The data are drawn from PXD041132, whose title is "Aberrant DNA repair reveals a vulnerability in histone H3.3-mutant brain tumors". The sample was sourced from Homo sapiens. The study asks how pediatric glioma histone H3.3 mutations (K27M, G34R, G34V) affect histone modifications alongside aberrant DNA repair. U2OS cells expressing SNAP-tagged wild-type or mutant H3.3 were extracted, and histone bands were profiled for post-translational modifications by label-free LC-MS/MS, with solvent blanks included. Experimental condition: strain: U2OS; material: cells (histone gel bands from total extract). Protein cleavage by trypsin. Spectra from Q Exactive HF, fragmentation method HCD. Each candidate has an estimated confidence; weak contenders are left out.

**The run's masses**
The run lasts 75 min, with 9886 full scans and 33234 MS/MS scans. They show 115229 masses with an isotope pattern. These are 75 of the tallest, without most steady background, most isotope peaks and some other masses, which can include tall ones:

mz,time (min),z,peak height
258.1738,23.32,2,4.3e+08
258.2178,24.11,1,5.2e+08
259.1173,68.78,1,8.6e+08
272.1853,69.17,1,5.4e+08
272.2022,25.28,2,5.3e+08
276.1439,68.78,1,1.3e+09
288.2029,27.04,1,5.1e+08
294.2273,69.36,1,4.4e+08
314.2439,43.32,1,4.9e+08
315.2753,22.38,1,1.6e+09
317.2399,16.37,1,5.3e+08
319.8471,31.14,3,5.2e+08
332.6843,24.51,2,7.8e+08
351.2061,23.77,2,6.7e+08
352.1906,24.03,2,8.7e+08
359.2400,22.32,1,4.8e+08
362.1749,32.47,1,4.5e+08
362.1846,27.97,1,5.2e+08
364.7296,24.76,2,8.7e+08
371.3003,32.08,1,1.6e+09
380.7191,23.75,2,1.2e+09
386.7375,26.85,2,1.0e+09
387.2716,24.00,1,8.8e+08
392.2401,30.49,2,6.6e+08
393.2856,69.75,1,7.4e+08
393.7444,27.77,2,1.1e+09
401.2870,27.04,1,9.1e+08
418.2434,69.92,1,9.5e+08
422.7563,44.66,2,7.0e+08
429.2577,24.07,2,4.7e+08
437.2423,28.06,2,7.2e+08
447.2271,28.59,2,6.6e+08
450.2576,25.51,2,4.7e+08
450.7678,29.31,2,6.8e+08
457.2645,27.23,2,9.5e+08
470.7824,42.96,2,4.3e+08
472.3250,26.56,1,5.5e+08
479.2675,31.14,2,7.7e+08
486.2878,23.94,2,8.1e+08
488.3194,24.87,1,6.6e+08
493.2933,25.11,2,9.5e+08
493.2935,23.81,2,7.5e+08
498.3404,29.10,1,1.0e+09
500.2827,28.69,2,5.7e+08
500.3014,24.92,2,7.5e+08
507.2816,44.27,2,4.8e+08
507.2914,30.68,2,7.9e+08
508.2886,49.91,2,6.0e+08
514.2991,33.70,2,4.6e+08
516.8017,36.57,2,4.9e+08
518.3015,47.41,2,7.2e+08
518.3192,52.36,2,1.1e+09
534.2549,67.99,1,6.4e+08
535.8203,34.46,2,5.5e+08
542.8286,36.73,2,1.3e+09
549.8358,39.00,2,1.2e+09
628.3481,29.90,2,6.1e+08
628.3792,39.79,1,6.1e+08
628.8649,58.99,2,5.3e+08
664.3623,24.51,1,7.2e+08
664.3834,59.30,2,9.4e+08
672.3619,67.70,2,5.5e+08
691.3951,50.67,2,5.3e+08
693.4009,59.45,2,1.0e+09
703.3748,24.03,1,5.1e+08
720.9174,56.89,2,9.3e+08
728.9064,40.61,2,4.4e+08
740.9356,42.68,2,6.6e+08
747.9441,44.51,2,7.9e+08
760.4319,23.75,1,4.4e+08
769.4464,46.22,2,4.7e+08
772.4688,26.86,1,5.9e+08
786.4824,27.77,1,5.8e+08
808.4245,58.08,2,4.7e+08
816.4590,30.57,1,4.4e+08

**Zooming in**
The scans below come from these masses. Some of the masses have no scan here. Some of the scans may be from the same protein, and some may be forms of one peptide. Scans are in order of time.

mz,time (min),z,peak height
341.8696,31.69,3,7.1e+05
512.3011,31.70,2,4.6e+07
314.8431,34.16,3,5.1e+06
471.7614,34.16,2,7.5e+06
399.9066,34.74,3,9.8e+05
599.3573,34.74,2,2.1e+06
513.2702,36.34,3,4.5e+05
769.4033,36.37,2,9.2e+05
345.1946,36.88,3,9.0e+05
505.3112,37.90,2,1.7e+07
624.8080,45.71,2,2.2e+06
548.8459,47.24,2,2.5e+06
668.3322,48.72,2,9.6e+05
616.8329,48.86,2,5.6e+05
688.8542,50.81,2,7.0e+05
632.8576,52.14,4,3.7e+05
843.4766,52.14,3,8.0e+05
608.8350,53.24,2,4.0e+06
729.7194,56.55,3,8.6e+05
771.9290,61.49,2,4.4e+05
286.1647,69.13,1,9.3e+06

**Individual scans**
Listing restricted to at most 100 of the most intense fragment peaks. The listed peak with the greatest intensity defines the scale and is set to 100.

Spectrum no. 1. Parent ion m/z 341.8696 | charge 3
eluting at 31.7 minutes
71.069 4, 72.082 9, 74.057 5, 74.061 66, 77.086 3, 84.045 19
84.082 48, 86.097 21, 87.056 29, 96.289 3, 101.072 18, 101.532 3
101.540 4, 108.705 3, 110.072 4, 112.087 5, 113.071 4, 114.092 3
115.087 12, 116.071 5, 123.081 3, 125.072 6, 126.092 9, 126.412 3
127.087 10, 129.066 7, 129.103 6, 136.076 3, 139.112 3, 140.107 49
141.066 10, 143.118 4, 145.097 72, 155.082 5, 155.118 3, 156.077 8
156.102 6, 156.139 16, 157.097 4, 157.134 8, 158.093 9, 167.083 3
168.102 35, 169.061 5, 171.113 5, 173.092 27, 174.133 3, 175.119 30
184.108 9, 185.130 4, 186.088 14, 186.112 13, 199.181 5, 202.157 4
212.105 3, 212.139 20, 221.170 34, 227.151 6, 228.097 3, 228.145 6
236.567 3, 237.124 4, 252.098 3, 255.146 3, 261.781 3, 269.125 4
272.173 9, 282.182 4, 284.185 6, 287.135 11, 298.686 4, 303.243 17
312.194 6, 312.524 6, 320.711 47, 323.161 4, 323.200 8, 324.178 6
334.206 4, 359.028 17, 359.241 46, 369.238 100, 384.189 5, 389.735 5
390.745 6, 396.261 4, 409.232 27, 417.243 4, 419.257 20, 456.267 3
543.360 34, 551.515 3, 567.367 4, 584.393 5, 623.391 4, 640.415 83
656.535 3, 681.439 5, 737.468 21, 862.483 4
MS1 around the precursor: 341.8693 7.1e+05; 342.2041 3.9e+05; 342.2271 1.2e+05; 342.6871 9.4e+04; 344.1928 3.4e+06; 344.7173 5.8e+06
Peak identities: 369.24 is y5²⁺, 640.42 is y4, 145.10 is a2, 74.06 is a1, 320.71 is y4²⁺, 359.24 is y2, 543.36 is y3, 175.12 is y1, 87.06 is immonium N, 173.09 is b2, 737.47 is y5, 186.09 is internal AN, 287.14 is b3, 158.09 is y1-NH3, 184.11 is internal NP-CO, 324.18 is b6-H2O²⁺, 312.19 is y4-NH3²⁺, 155.08 is b2-H2O, 112.09 is immonium R-NH3, 384.19 is b4, 282.18 is internal PK(+56.03), 623.39 is y4-NH3, 269.13 is b3-H2O, 212.11 is internal NP
Leading candidate: TANPPK(+56.03)K(+56.03)R
Confidence: 90%

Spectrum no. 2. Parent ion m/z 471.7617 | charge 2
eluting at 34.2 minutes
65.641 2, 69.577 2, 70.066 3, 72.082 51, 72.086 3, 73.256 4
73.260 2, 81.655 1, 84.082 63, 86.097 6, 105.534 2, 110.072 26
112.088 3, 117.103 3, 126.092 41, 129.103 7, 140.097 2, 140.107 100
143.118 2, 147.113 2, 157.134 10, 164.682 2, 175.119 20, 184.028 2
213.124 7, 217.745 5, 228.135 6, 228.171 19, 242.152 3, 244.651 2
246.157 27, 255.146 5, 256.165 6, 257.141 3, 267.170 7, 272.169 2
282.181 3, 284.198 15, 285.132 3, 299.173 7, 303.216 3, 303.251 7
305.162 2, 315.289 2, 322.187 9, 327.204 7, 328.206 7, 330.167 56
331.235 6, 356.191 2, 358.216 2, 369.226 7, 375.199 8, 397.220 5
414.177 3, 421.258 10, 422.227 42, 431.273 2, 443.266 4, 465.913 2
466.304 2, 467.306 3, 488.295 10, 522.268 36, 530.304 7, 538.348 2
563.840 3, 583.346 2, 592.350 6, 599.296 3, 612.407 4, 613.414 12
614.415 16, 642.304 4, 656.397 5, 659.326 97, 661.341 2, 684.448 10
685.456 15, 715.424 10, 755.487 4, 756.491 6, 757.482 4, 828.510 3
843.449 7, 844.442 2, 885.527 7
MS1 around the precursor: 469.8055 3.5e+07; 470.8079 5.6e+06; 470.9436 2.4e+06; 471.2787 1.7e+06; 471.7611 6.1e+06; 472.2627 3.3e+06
Peak identities: 659.33 is y5, 330.17 is y5²⁺, 72.08 is immonium V, 422.23 is y6²⁺, 522.27 is y4, 246.16 is y2, 110.07 is immonium H, 175.12 is y1, 284.20 is b2, 421.26 is b3, 322.19 is internal K(+56.03)H, 375.20 is y3, 843.45 is y6, 267.17 is b2-NH3, 642.30 is y5-NH3, 112.09 is immonium R-NH3, 414.18 is internal HFE
Leading candidate: VK(+56.03)HFEAR
Confidence: 90%

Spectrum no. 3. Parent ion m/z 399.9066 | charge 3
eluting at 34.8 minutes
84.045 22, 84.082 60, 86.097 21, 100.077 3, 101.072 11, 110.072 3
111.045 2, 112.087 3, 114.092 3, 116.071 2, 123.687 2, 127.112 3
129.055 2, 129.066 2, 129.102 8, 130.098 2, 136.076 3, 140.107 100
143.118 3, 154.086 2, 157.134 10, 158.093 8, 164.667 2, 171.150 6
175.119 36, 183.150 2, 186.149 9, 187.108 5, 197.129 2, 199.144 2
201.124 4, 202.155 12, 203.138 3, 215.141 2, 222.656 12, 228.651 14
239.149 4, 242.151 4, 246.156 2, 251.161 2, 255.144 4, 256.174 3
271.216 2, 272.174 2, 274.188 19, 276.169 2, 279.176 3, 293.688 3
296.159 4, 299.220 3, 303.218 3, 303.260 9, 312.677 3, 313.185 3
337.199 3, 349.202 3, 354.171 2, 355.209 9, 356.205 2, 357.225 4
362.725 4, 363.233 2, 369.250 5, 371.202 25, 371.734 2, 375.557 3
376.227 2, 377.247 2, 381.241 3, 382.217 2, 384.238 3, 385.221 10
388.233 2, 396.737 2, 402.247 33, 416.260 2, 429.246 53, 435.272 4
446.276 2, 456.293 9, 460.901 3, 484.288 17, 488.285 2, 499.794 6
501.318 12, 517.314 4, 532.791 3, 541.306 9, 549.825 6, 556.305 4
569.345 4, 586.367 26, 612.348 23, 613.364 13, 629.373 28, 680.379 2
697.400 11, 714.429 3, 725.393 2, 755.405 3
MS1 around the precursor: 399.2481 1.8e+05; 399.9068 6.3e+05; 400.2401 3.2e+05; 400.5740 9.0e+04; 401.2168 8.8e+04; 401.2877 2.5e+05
Peak identities: 175.12 is y1, 402.25 is y3, 586.37 is y4, 371.20 is b3, 612.35 is b5, 84.05 is immonium Q-NH3, 86.10 is immonium L/I, 274.19 is y2, 484.29 is b4, 101.07 is immonium Q, 697.40 is y5-NH3, 385.22 is y3-NH3, 541.31 is y8-NH3²⁺, 456.29 is a4, 158.09 is y1-NH3, 549.83 is y8²⁺, 569.35 is y4-NH3, 239.15 is b2-NH3, 112.09 is immonium R-NH3, 384.24 is y3-H2O, 714.43 is y5, 293.69 is y4²⁺, 256.17 is b2, 349.20 is y5-NH3²⁺
Leading candidate: VRDIQK(+56.03)QVR
Confidence: 90%

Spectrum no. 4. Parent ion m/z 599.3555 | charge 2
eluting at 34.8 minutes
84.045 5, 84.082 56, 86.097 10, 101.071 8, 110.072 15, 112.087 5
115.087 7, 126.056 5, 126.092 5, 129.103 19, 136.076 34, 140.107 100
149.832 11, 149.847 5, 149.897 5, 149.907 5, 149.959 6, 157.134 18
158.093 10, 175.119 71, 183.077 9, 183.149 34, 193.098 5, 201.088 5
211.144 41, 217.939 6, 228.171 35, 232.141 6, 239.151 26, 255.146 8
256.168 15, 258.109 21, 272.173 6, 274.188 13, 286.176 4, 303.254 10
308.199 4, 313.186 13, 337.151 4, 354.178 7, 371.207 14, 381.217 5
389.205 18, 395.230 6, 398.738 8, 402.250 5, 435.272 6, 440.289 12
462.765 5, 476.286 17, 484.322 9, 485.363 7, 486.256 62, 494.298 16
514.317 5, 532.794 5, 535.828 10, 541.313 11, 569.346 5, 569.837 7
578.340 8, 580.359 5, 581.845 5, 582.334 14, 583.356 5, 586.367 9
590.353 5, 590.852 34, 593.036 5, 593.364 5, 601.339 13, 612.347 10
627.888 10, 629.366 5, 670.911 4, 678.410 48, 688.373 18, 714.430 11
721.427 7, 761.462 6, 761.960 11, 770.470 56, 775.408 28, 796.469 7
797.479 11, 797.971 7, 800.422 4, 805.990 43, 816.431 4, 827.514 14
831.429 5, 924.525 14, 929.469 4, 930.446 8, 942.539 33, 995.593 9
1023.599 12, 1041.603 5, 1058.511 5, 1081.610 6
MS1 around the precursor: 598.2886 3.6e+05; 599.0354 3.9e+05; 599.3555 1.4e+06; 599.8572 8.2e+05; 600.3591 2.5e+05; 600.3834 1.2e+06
Same neutral mass as scan 3, at another charge and at about the same time. Recurring here: scan 3's b3, b5, y1, y2, y3, y4 and y5.
Peak identities: 175.12 is y1, 590.85 is precursor-NH3²⁺, 942.54 is y7, 239.15 is b2-NH3, 371.21 is b3, 827.51 is y6, 924.53 is b7, 274.19 is y2, 1023.60 is b8, 714.43 is y5, 541.31 is y8-NH3²⁺, 158.09 is y1-NH3, 86.10 is immonium L/I, 612.35 is b5, 586.37 is y4, 398.74 is b6²⁺, 101.07 is immonium Q, 796.47 is b6, 354.18 is b3-NH3, 1081.61 is y8-NH3, 590.35 is precursor-H2O²⁺, 402.25 is y3, 84.05 is immonium Q-NH3, 462.77 is b7²⁺, 569.35 is y4-NH3, 112.09 is immonium R-NH3
Leading candidate: VRDIQK(+56.03)QVR
Confidence: 90%

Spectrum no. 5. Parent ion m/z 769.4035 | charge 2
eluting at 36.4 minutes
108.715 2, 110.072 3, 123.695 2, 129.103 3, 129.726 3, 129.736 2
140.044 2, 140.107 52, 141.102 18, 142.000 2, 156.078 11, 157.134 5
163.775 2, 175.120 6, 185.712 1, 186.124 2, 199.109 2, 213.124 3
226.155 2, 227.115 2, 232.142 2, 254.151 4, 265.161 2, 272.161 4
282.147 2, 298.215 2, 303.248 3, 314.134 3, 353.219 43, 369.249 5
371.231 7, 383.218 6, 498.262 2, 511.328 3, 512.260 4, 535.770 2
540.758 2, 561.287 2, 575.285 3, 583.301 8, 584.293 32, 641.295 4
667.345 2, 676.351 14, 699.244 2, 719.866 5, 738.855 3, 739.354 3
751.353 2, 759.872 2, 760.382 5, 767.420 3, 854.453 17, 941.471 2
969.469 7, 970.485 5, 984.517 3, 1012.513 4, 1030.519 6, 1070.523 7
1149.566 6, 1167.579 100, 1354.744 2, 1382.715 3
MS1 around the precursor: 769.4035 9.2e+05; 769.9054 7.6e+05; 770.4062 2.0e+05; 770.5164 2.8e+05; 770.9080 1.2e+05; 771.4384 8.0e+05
Peak identities: 1167.58 is y10, 353.22 is b3-H2O, 584.29 is y10²⁺, 854.45 is y7, 676.35 is y11²⁺, 156.08 is y1, 583.30 is y5, 969.47 is y8, 1070.52 is y9, 371.23 is b3, 383.22 is y3, 1149.57 is y10-H2O, 719.87 is y12²⁺, 272.16 is internal SK(+56.03), 512.26 is y4, 254.15 is internal SK(+56.03)-H2O, 575.29 is y10-H2O²⁺, 110.07 is immonium H, 767.42 is y6, 1382.72 is b12, 314.13 is internal PTD, 535.77 is y9²⁺, 227.12 is y2, 1354.74 is a12, 667.35 is y11-H2O²⁺, 199.11 is internal PT
Leading candidate: VSK(+56.03)PTDSK(+56.03)AERAH
Confidence: 90%

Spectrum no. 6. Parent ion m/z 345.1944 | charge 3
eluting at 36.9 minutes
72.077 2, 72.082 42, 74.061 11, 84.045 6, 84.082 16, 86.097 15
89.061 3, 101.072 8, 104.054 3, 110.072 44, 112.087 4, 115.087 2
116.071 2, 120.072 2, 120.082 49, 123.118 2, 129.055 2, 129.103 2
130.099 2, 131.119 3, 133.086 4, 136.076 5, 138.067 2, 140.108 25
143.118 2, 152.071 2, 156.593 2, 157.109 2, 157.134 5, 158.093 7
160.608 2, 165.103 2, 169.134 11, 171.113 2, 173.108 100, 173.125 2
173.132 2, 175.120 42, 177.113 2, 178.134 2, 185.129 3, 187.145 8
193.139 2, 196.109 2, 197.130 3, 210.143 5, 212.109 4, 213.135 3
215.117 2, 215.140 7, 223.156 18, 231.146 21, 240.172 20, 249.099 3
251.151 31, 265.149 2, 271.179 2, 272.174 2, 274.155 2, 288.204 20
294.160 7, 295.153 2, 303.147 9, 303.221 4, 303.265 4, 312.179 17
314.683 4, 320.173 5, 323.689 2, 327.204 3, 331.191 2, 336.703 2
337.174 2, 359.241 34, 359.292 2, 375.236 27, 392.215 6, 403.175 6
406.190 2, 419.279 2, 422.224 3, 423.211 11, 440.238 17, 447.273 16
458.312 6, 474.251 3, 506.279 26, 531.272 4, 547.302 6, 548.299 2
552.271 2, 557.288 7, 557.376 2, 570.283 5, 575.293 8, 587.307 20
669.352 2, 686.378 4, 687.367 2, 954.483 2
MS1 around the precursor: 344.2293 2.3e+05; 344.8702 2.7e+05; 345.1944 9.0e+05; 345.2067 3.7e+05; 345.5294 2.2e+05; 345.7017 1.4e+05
Peak identities: 120.08 is immonium F, 110.07 is immonium H, 175.12 is y1, 72.08 is immonium V, 251.15 is b2, 587.31 is y4, 223.16 is a2, 312.18 is y2, 440.24 is y3, 447.27 is b4, 86.10 is immonium L/I, 169.13 is internal PV-CO, 423.21 is y3-NH3, 101.07 is immonium Q, 294.16 is y4²⁺, 158.09 is y1-NH3, 84.05 is immonium Q-NH3, 392.22 is y6²⁺, 570.28 is y4-NH3, 686.38 is y5, 112.09 is immonium R-NH3, 212.11 is y3-NH3²⁺, 197.13 is internal PV, 156.59 is y2²⁺, 419.28 is a4, 669.35 is y5-NH3, 157.11 is y1-H2O, 295.15 is y2-NH3
Leading candidate: HLPVFQHR
Confidence: 99%
Probably co-isolated: YRPGTVALR (3+, m/z 344.87): 288.20 is y2, 320.17 is b2, 359.24 is y3, 458.31 is y4, 474.25 is b4, 575.29 is b5

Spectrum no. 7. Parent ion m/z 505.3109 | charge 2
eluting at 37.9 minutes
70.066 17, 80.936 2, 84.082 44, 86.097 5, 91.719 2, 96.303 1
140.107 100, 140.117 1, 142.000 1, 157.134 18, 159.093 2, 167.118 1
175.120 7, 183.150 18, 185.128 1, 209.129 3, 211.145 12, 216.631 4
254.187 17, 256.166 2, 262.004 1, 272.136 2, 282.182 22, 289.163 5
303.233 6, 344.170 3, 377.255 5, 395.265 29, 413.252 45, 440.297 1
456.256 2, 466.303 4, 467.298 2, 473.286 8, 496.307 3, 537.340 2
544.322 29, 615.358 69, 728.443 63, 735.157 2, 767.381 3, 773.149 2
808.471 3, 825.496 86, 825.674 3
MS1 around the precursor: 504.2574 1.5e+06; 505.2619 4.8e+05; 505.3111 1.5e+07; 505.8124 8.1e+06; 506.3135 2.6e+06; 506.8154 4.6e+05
Peak identities: 825.50 is y7, 615.36 is y5, 728.44 is y6, 413.25 is y7²⁺, 84.08 is immonium K-NH3, 395.27 is b3, 544.32 is y4, 282.18 is b2, 157.13 is a1, 183.15 is internal PL-CO, 254.19 is a2, 70.07 is immonium P, 211.15 is internal PL, 473.29 is y3, 175.12 is y1, 86.10 is immonium L/I, 289.16 is y2, 377.26 is b3-H2O, 466.30 is b4, 808.47 is y7-NH3, 496.31 is precursor-H2O²⁺, 256.17 is internal AK(+56.03), 537.34 is b5, 272.14 is y2-NH3, 456.26 is y3-NH3, 185.13 is b1
Leading candidate: (+56.03)-KPLAAK(+56.03)NR
Confidence: 45%
Next best: K(+56.03)PLAAK(+56.03)NR, probability 45%
The doubt is over which residue is modified.

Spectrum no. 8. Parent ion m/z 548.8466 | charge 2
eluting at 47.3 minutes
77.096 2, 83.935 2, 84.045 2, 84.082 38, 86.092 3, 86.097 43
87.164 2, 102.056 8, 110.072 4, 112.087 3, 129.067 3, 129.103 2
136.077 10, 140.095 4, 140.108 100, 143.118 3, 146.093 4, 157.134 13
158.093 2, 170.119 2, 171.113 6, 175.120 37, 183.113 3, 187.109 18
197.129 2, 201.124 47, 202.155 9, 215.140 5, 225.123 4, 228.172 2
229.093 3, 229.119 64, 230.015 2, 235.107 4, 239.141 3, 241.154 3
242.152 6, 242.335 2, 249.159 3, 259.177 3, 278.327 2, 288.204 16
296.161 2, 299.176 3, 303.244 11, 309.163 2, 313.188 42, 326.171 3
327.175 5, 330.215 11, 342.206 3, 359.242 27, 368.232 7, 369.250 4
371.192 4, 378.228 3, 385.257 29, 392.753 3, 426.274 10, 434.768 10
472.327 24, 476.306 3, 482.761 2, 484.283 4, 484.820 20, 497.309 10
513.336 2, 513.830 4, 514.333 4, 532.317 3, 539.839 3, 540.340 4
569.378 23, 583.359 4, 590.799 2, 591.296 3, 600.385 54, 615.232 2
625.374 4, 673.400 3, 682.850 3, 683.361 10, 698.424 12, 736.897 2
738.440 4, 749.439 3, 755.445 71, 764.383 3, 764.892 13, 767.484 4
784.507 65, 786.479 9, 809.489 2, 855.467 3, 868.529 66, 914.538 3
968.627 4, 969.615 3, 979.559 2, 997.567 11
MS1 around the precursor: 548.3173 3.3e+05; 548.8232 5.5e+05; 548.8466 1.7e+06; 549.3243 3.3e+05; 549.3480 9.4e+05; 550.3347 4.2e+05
Peak identities: 784.51 is y6, 600.39 is y5, 86.10 is immonium L/I, 313.19 is b3, 175.12 is y1, 359.24 is y3, 472.33 is y4, 484.82 is y7²⁺, 288.20 is y2, 497.31 is b4, 426.27 is internal GK(+56.03)K(+56.03), 583.36 is y5-NH3, 968.63 is y7, 767.48 is y6-NH3, 540.34 is precursor-NH3²⁺, 625.37 is b5, 476.31 is y7-NH3²⁺, 129.07 is b2, 539.84 is precursor-H2O²⁺, 392.75 is y6²⁺, 249.16 is b4²⁺, 112.09 is immonium R-NH3, 296.16 is b3-NH3, 513.34 is y8²⁺, 809.49 is b7, 158.09 is y1-NH3, 84.05 is immonium Q-NH3
Leading candidate: AGK(+56.03)K(+56.03)QLALR
Confidence: 90%

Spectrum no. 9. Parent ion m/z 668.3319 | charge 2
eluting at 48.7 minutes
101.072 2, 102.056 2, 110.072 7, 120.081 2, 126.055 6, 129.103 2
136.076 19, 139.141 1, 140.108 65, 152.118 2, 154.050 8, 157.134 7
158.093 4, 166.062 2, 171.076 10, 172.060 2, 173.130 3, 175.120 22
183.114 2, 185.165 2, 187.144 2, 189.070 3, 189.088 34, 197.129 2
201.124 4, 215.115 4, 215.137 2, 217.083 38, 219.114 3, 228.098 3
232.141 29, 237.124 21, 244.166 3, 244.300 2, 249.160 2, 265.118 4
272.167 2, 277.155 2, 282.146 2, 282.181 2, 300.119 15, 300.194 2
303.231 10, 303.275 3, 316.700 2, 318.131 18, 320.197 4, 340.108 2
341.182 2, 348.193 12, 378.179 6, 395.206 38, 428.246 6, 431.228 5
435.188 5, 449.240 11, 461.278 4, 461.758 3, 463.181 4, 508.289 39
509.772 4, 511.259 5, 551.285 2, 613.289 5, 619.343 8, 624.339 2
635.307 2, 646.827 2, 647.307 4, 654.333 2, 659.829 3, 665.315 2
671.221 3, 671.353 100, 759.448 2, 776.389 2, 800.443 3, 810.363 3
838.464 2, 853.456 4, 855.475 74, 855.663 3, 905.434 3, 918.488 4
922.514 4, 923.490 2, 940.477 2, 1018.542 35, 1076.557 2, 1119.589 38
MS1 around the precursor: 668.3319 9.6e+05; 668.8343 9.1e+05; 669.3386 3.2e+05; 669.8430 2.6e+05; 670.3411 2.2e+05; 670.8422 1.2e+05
Peak identities: 671.35 is y5, 855.48 is y6, 508.29 is y4, 217.08 is b2, 1119.59 is y8, 395.21 is y3, 1018.54 is y7, 189.09 is a2, 232.14 is y2, 175.12 is y1, 237.12 is internal TY-CO, 136.08 is immonium Y, 318.13 is b3, 300.12 is b3-H2O, 348.19 is internal YK(+56.03), 449.24 is internal TYK(+56.03), 378.18 is y3-NH3, 428.25 is y6²⁺, 431.23 is internal TYK(+56.03)-H2O, 511.26 is internal YK(+56.03)Y, 463.18 is b4-H2O, 158.09 is y1-NH3, 320.20 is internal YK(+56.03)-CO, 647.31 is b5-H2O, 461.28 is internal K(+56.03)YL, 215.12 is y2-NH3, 265.12 is internal TY, 509.77 is y7²⁺, 810.36 is b6-H2O, 654.33 is y5-NH3, 102.06 is immonium E, 624.34 is internal YK(+56.03)YL, 277.16 is internal YL, 665.32 is b5, 249.16 is internal YL-CO
Leading candidate: SETYK(+56.03)YLYGR
Confidence: 90%

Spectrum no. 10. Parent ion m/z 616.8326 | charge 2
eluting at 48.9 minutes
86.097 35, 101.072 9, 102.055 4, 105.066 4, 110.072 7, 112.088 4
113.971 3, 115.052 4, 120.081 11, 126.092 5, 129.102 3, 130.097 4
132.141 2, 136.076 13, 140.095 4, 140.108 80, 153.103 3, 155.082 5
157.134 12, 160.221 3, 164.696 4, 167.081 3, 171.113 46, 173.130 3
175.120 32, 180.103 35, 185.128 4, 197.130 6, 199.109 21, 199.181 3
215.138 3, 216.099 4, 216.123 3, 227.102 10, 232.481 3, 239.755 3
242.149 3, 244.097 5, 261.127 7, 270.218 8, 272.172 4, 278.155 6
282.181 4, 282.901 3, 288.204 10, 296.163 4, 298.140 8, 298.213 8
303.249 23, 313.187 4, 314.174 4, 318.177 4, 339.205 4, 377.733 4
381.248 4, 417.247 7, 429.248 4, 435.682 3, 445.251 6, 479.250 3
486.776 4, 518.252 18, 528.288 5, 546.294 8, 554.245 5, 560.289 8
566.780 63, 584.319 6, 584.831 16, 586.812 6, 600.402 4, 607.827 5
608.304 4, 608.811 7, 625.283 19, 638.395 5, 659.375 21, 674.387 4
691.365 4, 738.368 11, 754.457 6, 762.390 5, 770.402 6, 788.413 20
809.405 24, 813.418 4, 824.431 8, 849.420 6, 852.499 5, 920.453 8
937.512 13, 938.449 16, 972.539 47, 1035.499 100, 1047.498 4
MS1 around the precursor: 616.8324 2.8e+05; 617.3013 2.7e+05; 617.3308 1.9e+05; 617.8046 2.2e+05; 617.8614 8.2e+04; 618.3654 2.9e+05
Peak identities: 972.54 is y7, 86.10 is immonium L/I, 175.12 is y1, 659.38 is y5, 788.41 is y6, 584.83 is precursor-CH4SO²⁺, 288.20 is y2, 546.29 is y4, 560.29 is y8²⁺, 417.25 is y3, 261.13 is b2, 197.13 is b2-CH4SO, 445.25 is b3, 770.40 is y6-H2O, 607.83 is precursor-H2O²⁺, 528.29 is y8-CH4SO²⁺, 486.78 is y7²⁺, 381.25 is b3-CH4SO, 112.09 is immonium R-NH3, 102.06 is immonium E
Leading candidate: LM(+15.99)K(+56.03)ELEEIR
Confidence: 90%

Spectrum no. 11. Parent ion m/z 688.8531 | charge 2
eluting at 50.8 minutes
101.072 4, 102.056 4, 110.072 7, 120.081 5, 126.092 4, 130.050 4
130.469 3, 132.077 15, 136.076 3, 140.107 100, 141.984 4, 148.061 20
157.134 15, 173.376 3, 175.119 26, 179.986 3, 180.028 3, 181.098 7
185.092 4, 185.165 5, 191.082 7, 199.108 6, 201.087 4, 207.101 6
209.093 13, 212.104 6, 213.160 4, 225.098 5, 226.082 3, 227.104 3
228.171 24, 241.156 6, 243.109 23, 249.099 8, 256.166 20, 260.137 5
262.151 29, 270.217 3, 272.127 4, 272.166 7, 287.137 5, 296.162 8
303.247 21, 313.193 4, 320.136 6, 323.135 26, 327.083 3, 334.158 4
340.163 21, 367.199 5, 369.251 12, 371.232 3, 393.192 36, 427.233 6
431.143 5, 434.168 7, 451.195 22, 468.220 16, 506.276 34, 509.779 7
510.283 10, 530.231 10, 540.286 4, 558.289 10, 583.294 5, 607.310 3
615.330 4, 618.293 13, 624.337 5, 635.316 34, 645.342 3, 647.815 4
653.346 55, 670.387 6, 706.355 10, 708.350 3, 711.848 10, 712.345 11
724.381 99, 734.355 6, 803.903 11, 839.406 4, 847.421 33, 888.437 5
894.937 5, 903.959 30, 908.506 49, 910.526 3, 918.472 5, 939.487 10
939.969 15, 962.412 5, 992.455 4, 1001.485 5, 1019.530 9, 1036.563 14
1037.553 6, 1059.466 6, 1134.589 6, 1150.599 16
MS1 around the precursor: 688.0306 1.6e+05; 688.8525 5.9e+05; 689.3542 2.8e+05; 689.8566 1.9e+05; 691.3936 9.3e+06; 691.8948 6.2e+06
Peak identities: 724.38 is y6, 653.35 is y5, 908.51 is y7, 393.19 is y3, 506.28 is y4, 635.32 is b5-H2O, 262.15 is y2, 175.12 is y1, 323.14 is b3-H2O, 228.17 is internal K(+56.03)A-CO, 243.11 is internal NQ, 451.20 is b4-H2O, 340.16 is internal PNQ, 256.17 is internal K(+56.03)A, 1150.60 is y9, 1036.56 is y8, 209.09 is b2-H2O, 706.36 is b6-H2O, 558.29 is b9²⁺, 1019.53 is y8-NH3, 509.78 is y8-H2O²⁺, 427.23 is internal NQK(+56.03), 199.11 is a2, 212.10 is internal PN, 120.08 is immonium F, 624.34 is y10²⁺, 101.07 is immonium Q, 102.06 is a1, 615.33 is y10-H2O²⁺, 227.10 is b2
Leading candidate: EPNQK(+56.03)AFLMSR
Confidence: 90%

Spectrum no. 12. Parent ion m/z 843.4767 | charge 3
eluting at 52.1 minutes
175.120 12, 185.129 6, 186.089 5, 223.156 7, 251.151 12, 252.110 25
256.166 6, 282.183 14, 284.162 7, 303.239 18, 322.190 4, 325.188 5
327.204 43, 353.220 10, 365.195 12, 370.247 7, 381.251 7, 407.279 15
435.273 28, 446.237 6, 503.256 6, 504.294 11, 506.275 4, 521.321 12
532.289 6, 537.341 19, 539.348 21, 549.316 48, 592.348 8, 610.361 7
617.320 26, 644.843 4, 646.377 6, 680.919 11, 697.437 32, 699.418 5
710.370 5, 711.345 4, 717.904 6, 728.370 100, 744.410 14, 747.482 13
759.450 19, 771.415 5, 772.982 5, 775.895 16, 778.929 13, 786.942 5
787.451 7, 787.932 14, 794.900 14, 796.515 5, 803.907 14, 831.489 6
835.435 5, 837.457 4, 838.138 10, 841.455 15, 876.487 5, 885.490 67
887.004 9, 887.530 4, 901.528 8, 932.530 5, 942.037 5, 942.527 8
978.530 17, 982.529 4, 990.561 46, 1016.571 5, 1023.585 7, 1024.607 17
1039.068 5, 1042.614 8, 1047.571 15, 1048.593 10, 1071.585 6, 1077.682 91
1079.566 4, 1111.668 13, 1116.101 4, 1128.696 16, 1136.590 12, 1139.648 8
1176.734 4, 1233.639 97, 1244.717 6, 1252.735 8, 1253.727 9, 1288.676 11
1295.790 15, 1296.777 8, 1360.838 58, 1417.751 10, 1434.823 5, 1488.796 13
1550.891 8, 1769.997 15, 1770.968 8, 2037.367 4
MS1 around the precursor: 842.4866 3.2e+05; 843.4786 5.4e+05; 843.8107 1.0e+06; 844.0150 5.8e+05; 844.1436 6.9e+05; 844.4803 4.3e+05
Peak identities: 728.37 is y7, 1233.64 is y12, 885.49 is y16²⁺, 549.32 is b5, 990.56 is y18²⁺, 435.27 is b4, 617.32 is y12²⁺, 252.11 is internal HN, 759.45 is b7, 537.34 is internal PK(+56.03)AK(+56.03), 978.53 is y9, 841.46 is y8, 1295.79 is b11, 1770.00 is y16, 407.28 is a4, 1047.57 is y19²⁺, 282.18 is internal PK(+56.03), 744.41 is y20³⁺, 1111.67 is b10, 1488.80 is y14, 747.48 is internal PLPK(+56.03)AK(+56.03), 1136.59 is y11, 175.12 is y1, 251.15 is internal LH, 365.20 is internal LHN, 521.32 is a5, 353.22 is internal PK(+56.03)A, 1417.75 is y13, 1550.89 is b14, 1023.59 is b9-NH3, 223.16 is internal LH-CO, 256.17 is internal K(+56.03)A, 503.26 is y5, 185.13 is b2, 646.38 is b6, 446.24 is y4, 532.29 is b5-NH3, 1039.07 is y19-NH3²⁺, 186.09 is internal QG, 942.04 is y17²⁺, 876.49 is y16-H2O²⁺, 710.37 is y7-H2O, 325.19 is internal NPL, 1116.10 is y20²⁺, 1079.57 is y10, 711.35 is y7-NH3, 322.19 is internal ALH, 506.28 is internal PGTHL
Leading candidate: LALHNPLPK(+56.03)AK(+56.03)PGTHLPQGPSSR
Confidence: 90%

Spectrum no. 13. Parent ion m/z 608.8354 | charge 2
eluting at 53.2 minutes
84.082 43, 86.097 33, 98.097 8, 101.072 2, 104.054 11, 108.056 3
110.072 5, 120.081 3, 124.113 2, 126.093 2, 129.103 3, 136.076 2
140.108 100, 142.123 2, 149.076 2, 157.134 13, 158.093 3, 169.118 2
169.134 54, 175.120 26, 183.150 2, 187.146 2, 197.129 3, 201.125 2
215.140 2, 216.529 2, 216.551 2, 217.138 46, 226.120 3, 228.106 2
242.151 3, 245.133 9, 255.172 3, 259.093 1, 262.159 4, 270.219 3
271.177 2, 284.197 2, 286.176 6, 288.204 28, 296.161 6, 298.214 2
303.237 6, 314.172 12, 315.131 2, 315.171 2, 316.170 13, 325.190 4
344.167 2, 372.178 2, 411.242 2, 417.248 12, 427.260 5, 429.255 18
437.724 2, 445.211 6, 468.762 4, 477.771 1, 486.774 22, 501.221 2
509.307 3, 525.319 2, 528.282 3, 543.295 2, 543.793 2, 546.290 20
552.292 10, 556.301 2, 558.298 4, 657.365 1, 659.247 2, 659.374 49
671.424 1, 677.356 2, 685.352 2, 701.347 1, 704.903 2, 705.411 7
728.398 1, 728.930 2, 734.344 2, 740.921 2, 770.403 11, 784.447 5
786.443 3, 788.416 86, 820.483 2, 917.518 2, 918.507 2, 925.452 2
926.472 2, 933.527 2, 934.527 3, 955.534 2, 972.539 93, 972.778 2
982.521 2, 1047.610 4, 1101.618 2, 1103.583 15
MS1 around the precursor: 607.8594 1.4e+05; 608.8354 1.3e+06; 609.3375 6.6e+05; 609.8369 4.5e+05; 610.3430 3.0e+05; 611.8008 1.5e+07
Compared with scan 10, this peptide measures about 15.99 Da lighter. Shared peaks include scan 10's y1, y2, y3, y4, y5, y6, y7 and y7²⁺. Moved by the same mass, divided by the ion's charge: that scan's b2 to 245.13, b3 to 429.26, y8²⁺ to 552.29.
Peak identities: 972.54 is y7, 788.42 is y6, 659.37 is y5, 217.14 is a2, 86.10 is immonium L/I, 288.20 is y2, 175.12 is y1, 486.77 is y7²⁺, 546.29 is y4, 429.26 is b3, 1103.58 is y8, 316.17 is internal MK(+56.03), 314.17 is internal K(+56.03)E, 417.25 is y3, 104.05 is immonium M, 770.40 is y6-H2O, 552.29 is y8²⁺, 245.13 is b2, 445.21 is internal MK(+56.03)E, 296.16 is internal K(+56.03)E-H2O, 286.18 is internal K(+56.03)E-CO, 427.26 is internal K(+56.03)EL, 558.30 is b4, 158.09 is y1-NH3, 528.28 is y4-H2O, 556.30 is internal K(+56.03)ELE, 372.18 is internal ELE, 411.24 is b3-H2O, 271.18 is y2-NH3, 501.22 is internal ELEE, 259.09 is internal EE, 477.77 is y7-H2O²⁺
Leading candidate: LMK(+56.03)ELEEIR
Confidence: 90%

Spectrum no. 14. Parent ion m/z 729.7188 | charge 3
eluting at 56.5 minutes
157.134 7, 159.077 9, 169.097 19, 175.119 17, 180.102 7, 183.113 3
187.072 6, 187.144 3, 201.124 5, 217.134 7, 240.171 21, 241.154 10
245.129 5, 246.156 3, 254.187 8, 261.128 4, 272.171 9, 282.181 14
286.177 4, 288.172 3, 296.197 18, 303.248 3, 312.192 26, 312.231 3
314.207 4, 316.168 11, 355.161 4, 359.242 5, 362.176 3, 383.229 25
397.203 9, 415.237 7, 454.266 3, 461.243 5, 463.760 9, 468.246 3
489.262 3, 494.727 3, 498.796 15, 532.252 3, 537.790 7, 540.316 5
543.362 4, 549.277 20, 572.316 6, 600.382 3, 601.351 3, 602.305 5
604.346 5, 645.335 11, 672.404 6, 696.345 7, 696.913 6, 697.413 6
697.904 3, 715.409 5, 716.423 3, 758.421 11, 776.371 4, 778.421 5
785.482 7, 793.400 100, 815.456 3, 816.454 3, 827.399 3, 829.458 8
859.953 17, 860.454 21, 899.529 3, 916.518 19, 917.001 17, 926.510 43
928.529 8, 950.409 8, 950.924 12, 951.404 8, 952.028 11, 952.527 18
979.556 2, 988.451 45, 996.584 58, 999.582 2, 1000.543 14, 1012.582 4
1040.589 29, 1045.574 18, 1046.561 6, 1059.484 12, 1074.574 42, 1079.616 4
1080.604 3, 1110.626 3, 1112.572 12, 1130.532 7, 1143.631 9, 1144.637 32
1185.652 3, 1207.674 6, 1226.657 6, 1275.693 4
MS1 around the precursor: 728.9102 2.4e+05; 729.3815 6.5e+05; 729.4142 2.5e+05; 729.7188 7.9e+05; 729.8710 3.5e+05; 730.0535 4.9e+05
Peak identities: 793.40 is y6, 1074.57 is y8, 860.45 is y13²⁺ isotope, 549.28 is y4, 175.12 is y1, 859.95 is y13²⁺, 282.18 is internal PAI, 1000.54 is y16²⁺, 1112.57 is b10, 159.08 is a2, 397.20 is y6²⁺, 537.79 is y8²⁺, 696.35 is y5, 187.07 is b2, 778.42 is y12²⁺, 355.16 is b4, 776.37 is y6-NH3, 468.25 is b5, 532.25 is y4-NH3, 489.26 is y7²⁺
Leading candidate: GEPAIYRPLDPK(+56.03)PFPNYR isolated at M+1
Confidence: 90%

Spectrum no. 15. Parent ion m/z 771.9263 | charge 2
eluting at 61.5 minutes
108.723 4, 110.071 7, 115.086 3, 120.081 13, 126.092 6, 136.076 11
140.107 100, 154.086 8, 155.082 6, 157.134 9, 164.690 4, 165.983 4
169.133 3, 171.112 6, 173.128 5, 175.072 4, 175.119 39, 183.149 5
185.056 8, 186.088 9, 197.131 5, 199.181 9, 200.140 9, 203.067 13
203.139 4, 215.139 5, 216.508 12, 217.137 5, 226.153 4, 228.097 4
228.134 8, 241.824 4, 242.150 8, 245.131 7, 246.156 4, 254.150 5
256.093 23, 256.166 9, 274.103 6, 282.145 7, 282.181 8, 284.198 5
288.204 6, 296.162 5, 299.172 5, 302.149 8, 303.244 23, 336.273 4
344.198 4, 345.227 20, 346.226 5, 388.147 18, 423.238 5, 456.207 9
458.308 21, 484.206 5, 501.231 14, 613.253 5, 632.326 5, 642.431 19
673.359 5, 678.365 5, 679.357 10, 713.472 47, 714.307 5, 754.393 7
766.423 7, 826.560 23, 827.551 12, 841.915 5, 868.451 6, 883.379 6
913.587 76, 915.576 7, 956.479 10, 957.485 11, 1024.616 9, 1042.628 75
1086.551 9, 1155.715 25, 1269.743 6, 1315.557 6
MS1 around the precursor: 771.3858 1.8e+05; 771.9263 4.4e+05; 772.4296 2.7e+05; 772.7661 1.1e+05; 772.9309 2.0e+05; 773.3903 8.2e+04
Peak identities: 913.59 is y8, 1042.63 is y9, 713.47 is y6, 175.12 is y1, 1155.72 is y10, 826.56 is y7, 256.09 is b3-H2O, 458.31 is y4, 345.23 is y3, 642.43 is y5, 388.15 is b4, 501.23 is b5, 203.07 is b2, 186.09 is internal AN, 200.14 is internal NL-CO, 1024.62 is y9-H2O, 256.17 is internal AK(+56.03), 185.06 is b2-H2O, 228.13 is internal NL, 171.11 is internal LG, 288.20 is y2, 1269.74 is y11, 274.10 is b3, 484.21 is b5-NH3, 299.17 is internal ANL, 284.20 is internal LGI, 613.25 is b6-NH3, 175.07 is a2
Leading candidate: DSANLESLAK(+56.03)LGIR
Confidence: 90%

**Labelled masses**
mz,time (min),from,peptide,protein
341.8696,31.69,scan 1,TANPPK(+56.03)K(+56.03)R,PPP1CB
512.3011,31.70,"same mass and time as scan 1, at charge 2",TANPPK(+56.03)K(+56.03)R,PPP1CB
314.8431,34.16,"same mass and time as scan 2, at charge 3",VK(+56.03)HFEAR,DHCR24
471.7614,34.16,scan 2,VK(+56.03)HFEAR,DHCR24
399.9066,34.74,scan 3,VRDIQK(+56.03)QVR,DHCR24
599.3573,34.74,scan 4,VRDIQK(+56.03)QVR,DHCR24
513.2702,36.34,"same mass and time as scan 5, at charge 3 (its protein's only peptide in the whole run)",VSK(+56.03)PTDSK(+56.03)AERAH,DARS2 (rests on one peptide)
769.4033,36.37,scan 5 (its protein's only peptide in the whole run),VSK(+56.03)PTDSK(+56.03)AERAH,DARS2 (rests on one peptide)
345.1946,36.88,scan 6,HLPVFQHR,NIT1
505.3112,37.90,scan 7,(+56.03)-KPLAAK(+56.03)NR (site uncertain),RSU1
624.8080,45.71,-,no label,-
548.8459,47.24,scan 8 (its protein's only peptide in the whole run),AGK(+56.03)K(+56.03)QLALR,CHMP7 (rests on one peptide)
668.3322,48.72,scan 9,SETYK(+56.03)YLYGR,RSU1
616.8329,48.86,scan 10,LM(+15.99)K(+56.03)ELEEIR,UBE2L3 (or a close relative)
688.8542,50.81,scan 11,EPNQK(+56.03)AFLMSR,NLN
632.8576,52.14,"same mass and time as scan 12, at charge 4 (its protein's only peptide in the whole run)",LALHNPLPK(+56.03)AK(+56.03)PGTHLPQGPSSR,TINF2 (rests on one peptide)
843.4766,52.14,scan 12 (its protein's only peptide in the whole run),LALHNPLPK(+56.03)AK(+56.03)PGTHLPQGPSSR,TINF2 (rests on one peptide)
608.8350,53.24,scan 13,LMK(+56.03)ELEEIR,UBE2L3 (or a close relative)
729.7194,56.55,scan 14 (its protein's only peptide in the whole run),GEPAIYRPLDPK(+56.03)PFPNYR isolated at M+1,STAU2 (rests on one peptide)
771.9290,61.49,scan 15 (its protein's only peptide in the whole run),DSANLESLAK(+56.03)LGIR,DUSP9 (rests on one peptide)
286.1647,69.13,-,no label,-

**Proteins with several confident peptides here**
- Scans 2, 3 and 4: 2 peptides of Delta(24)-sterol reductase (DHCR24, Q15392). These scans cover residues 71-79 and 445-451 of its 516 residues.
- Scans 7 and 9: 2 peptides of Ras suppressor protein 1 (RSU1, Q15404). These scans cover residues 239-248 and 270-277 of its 277 residues.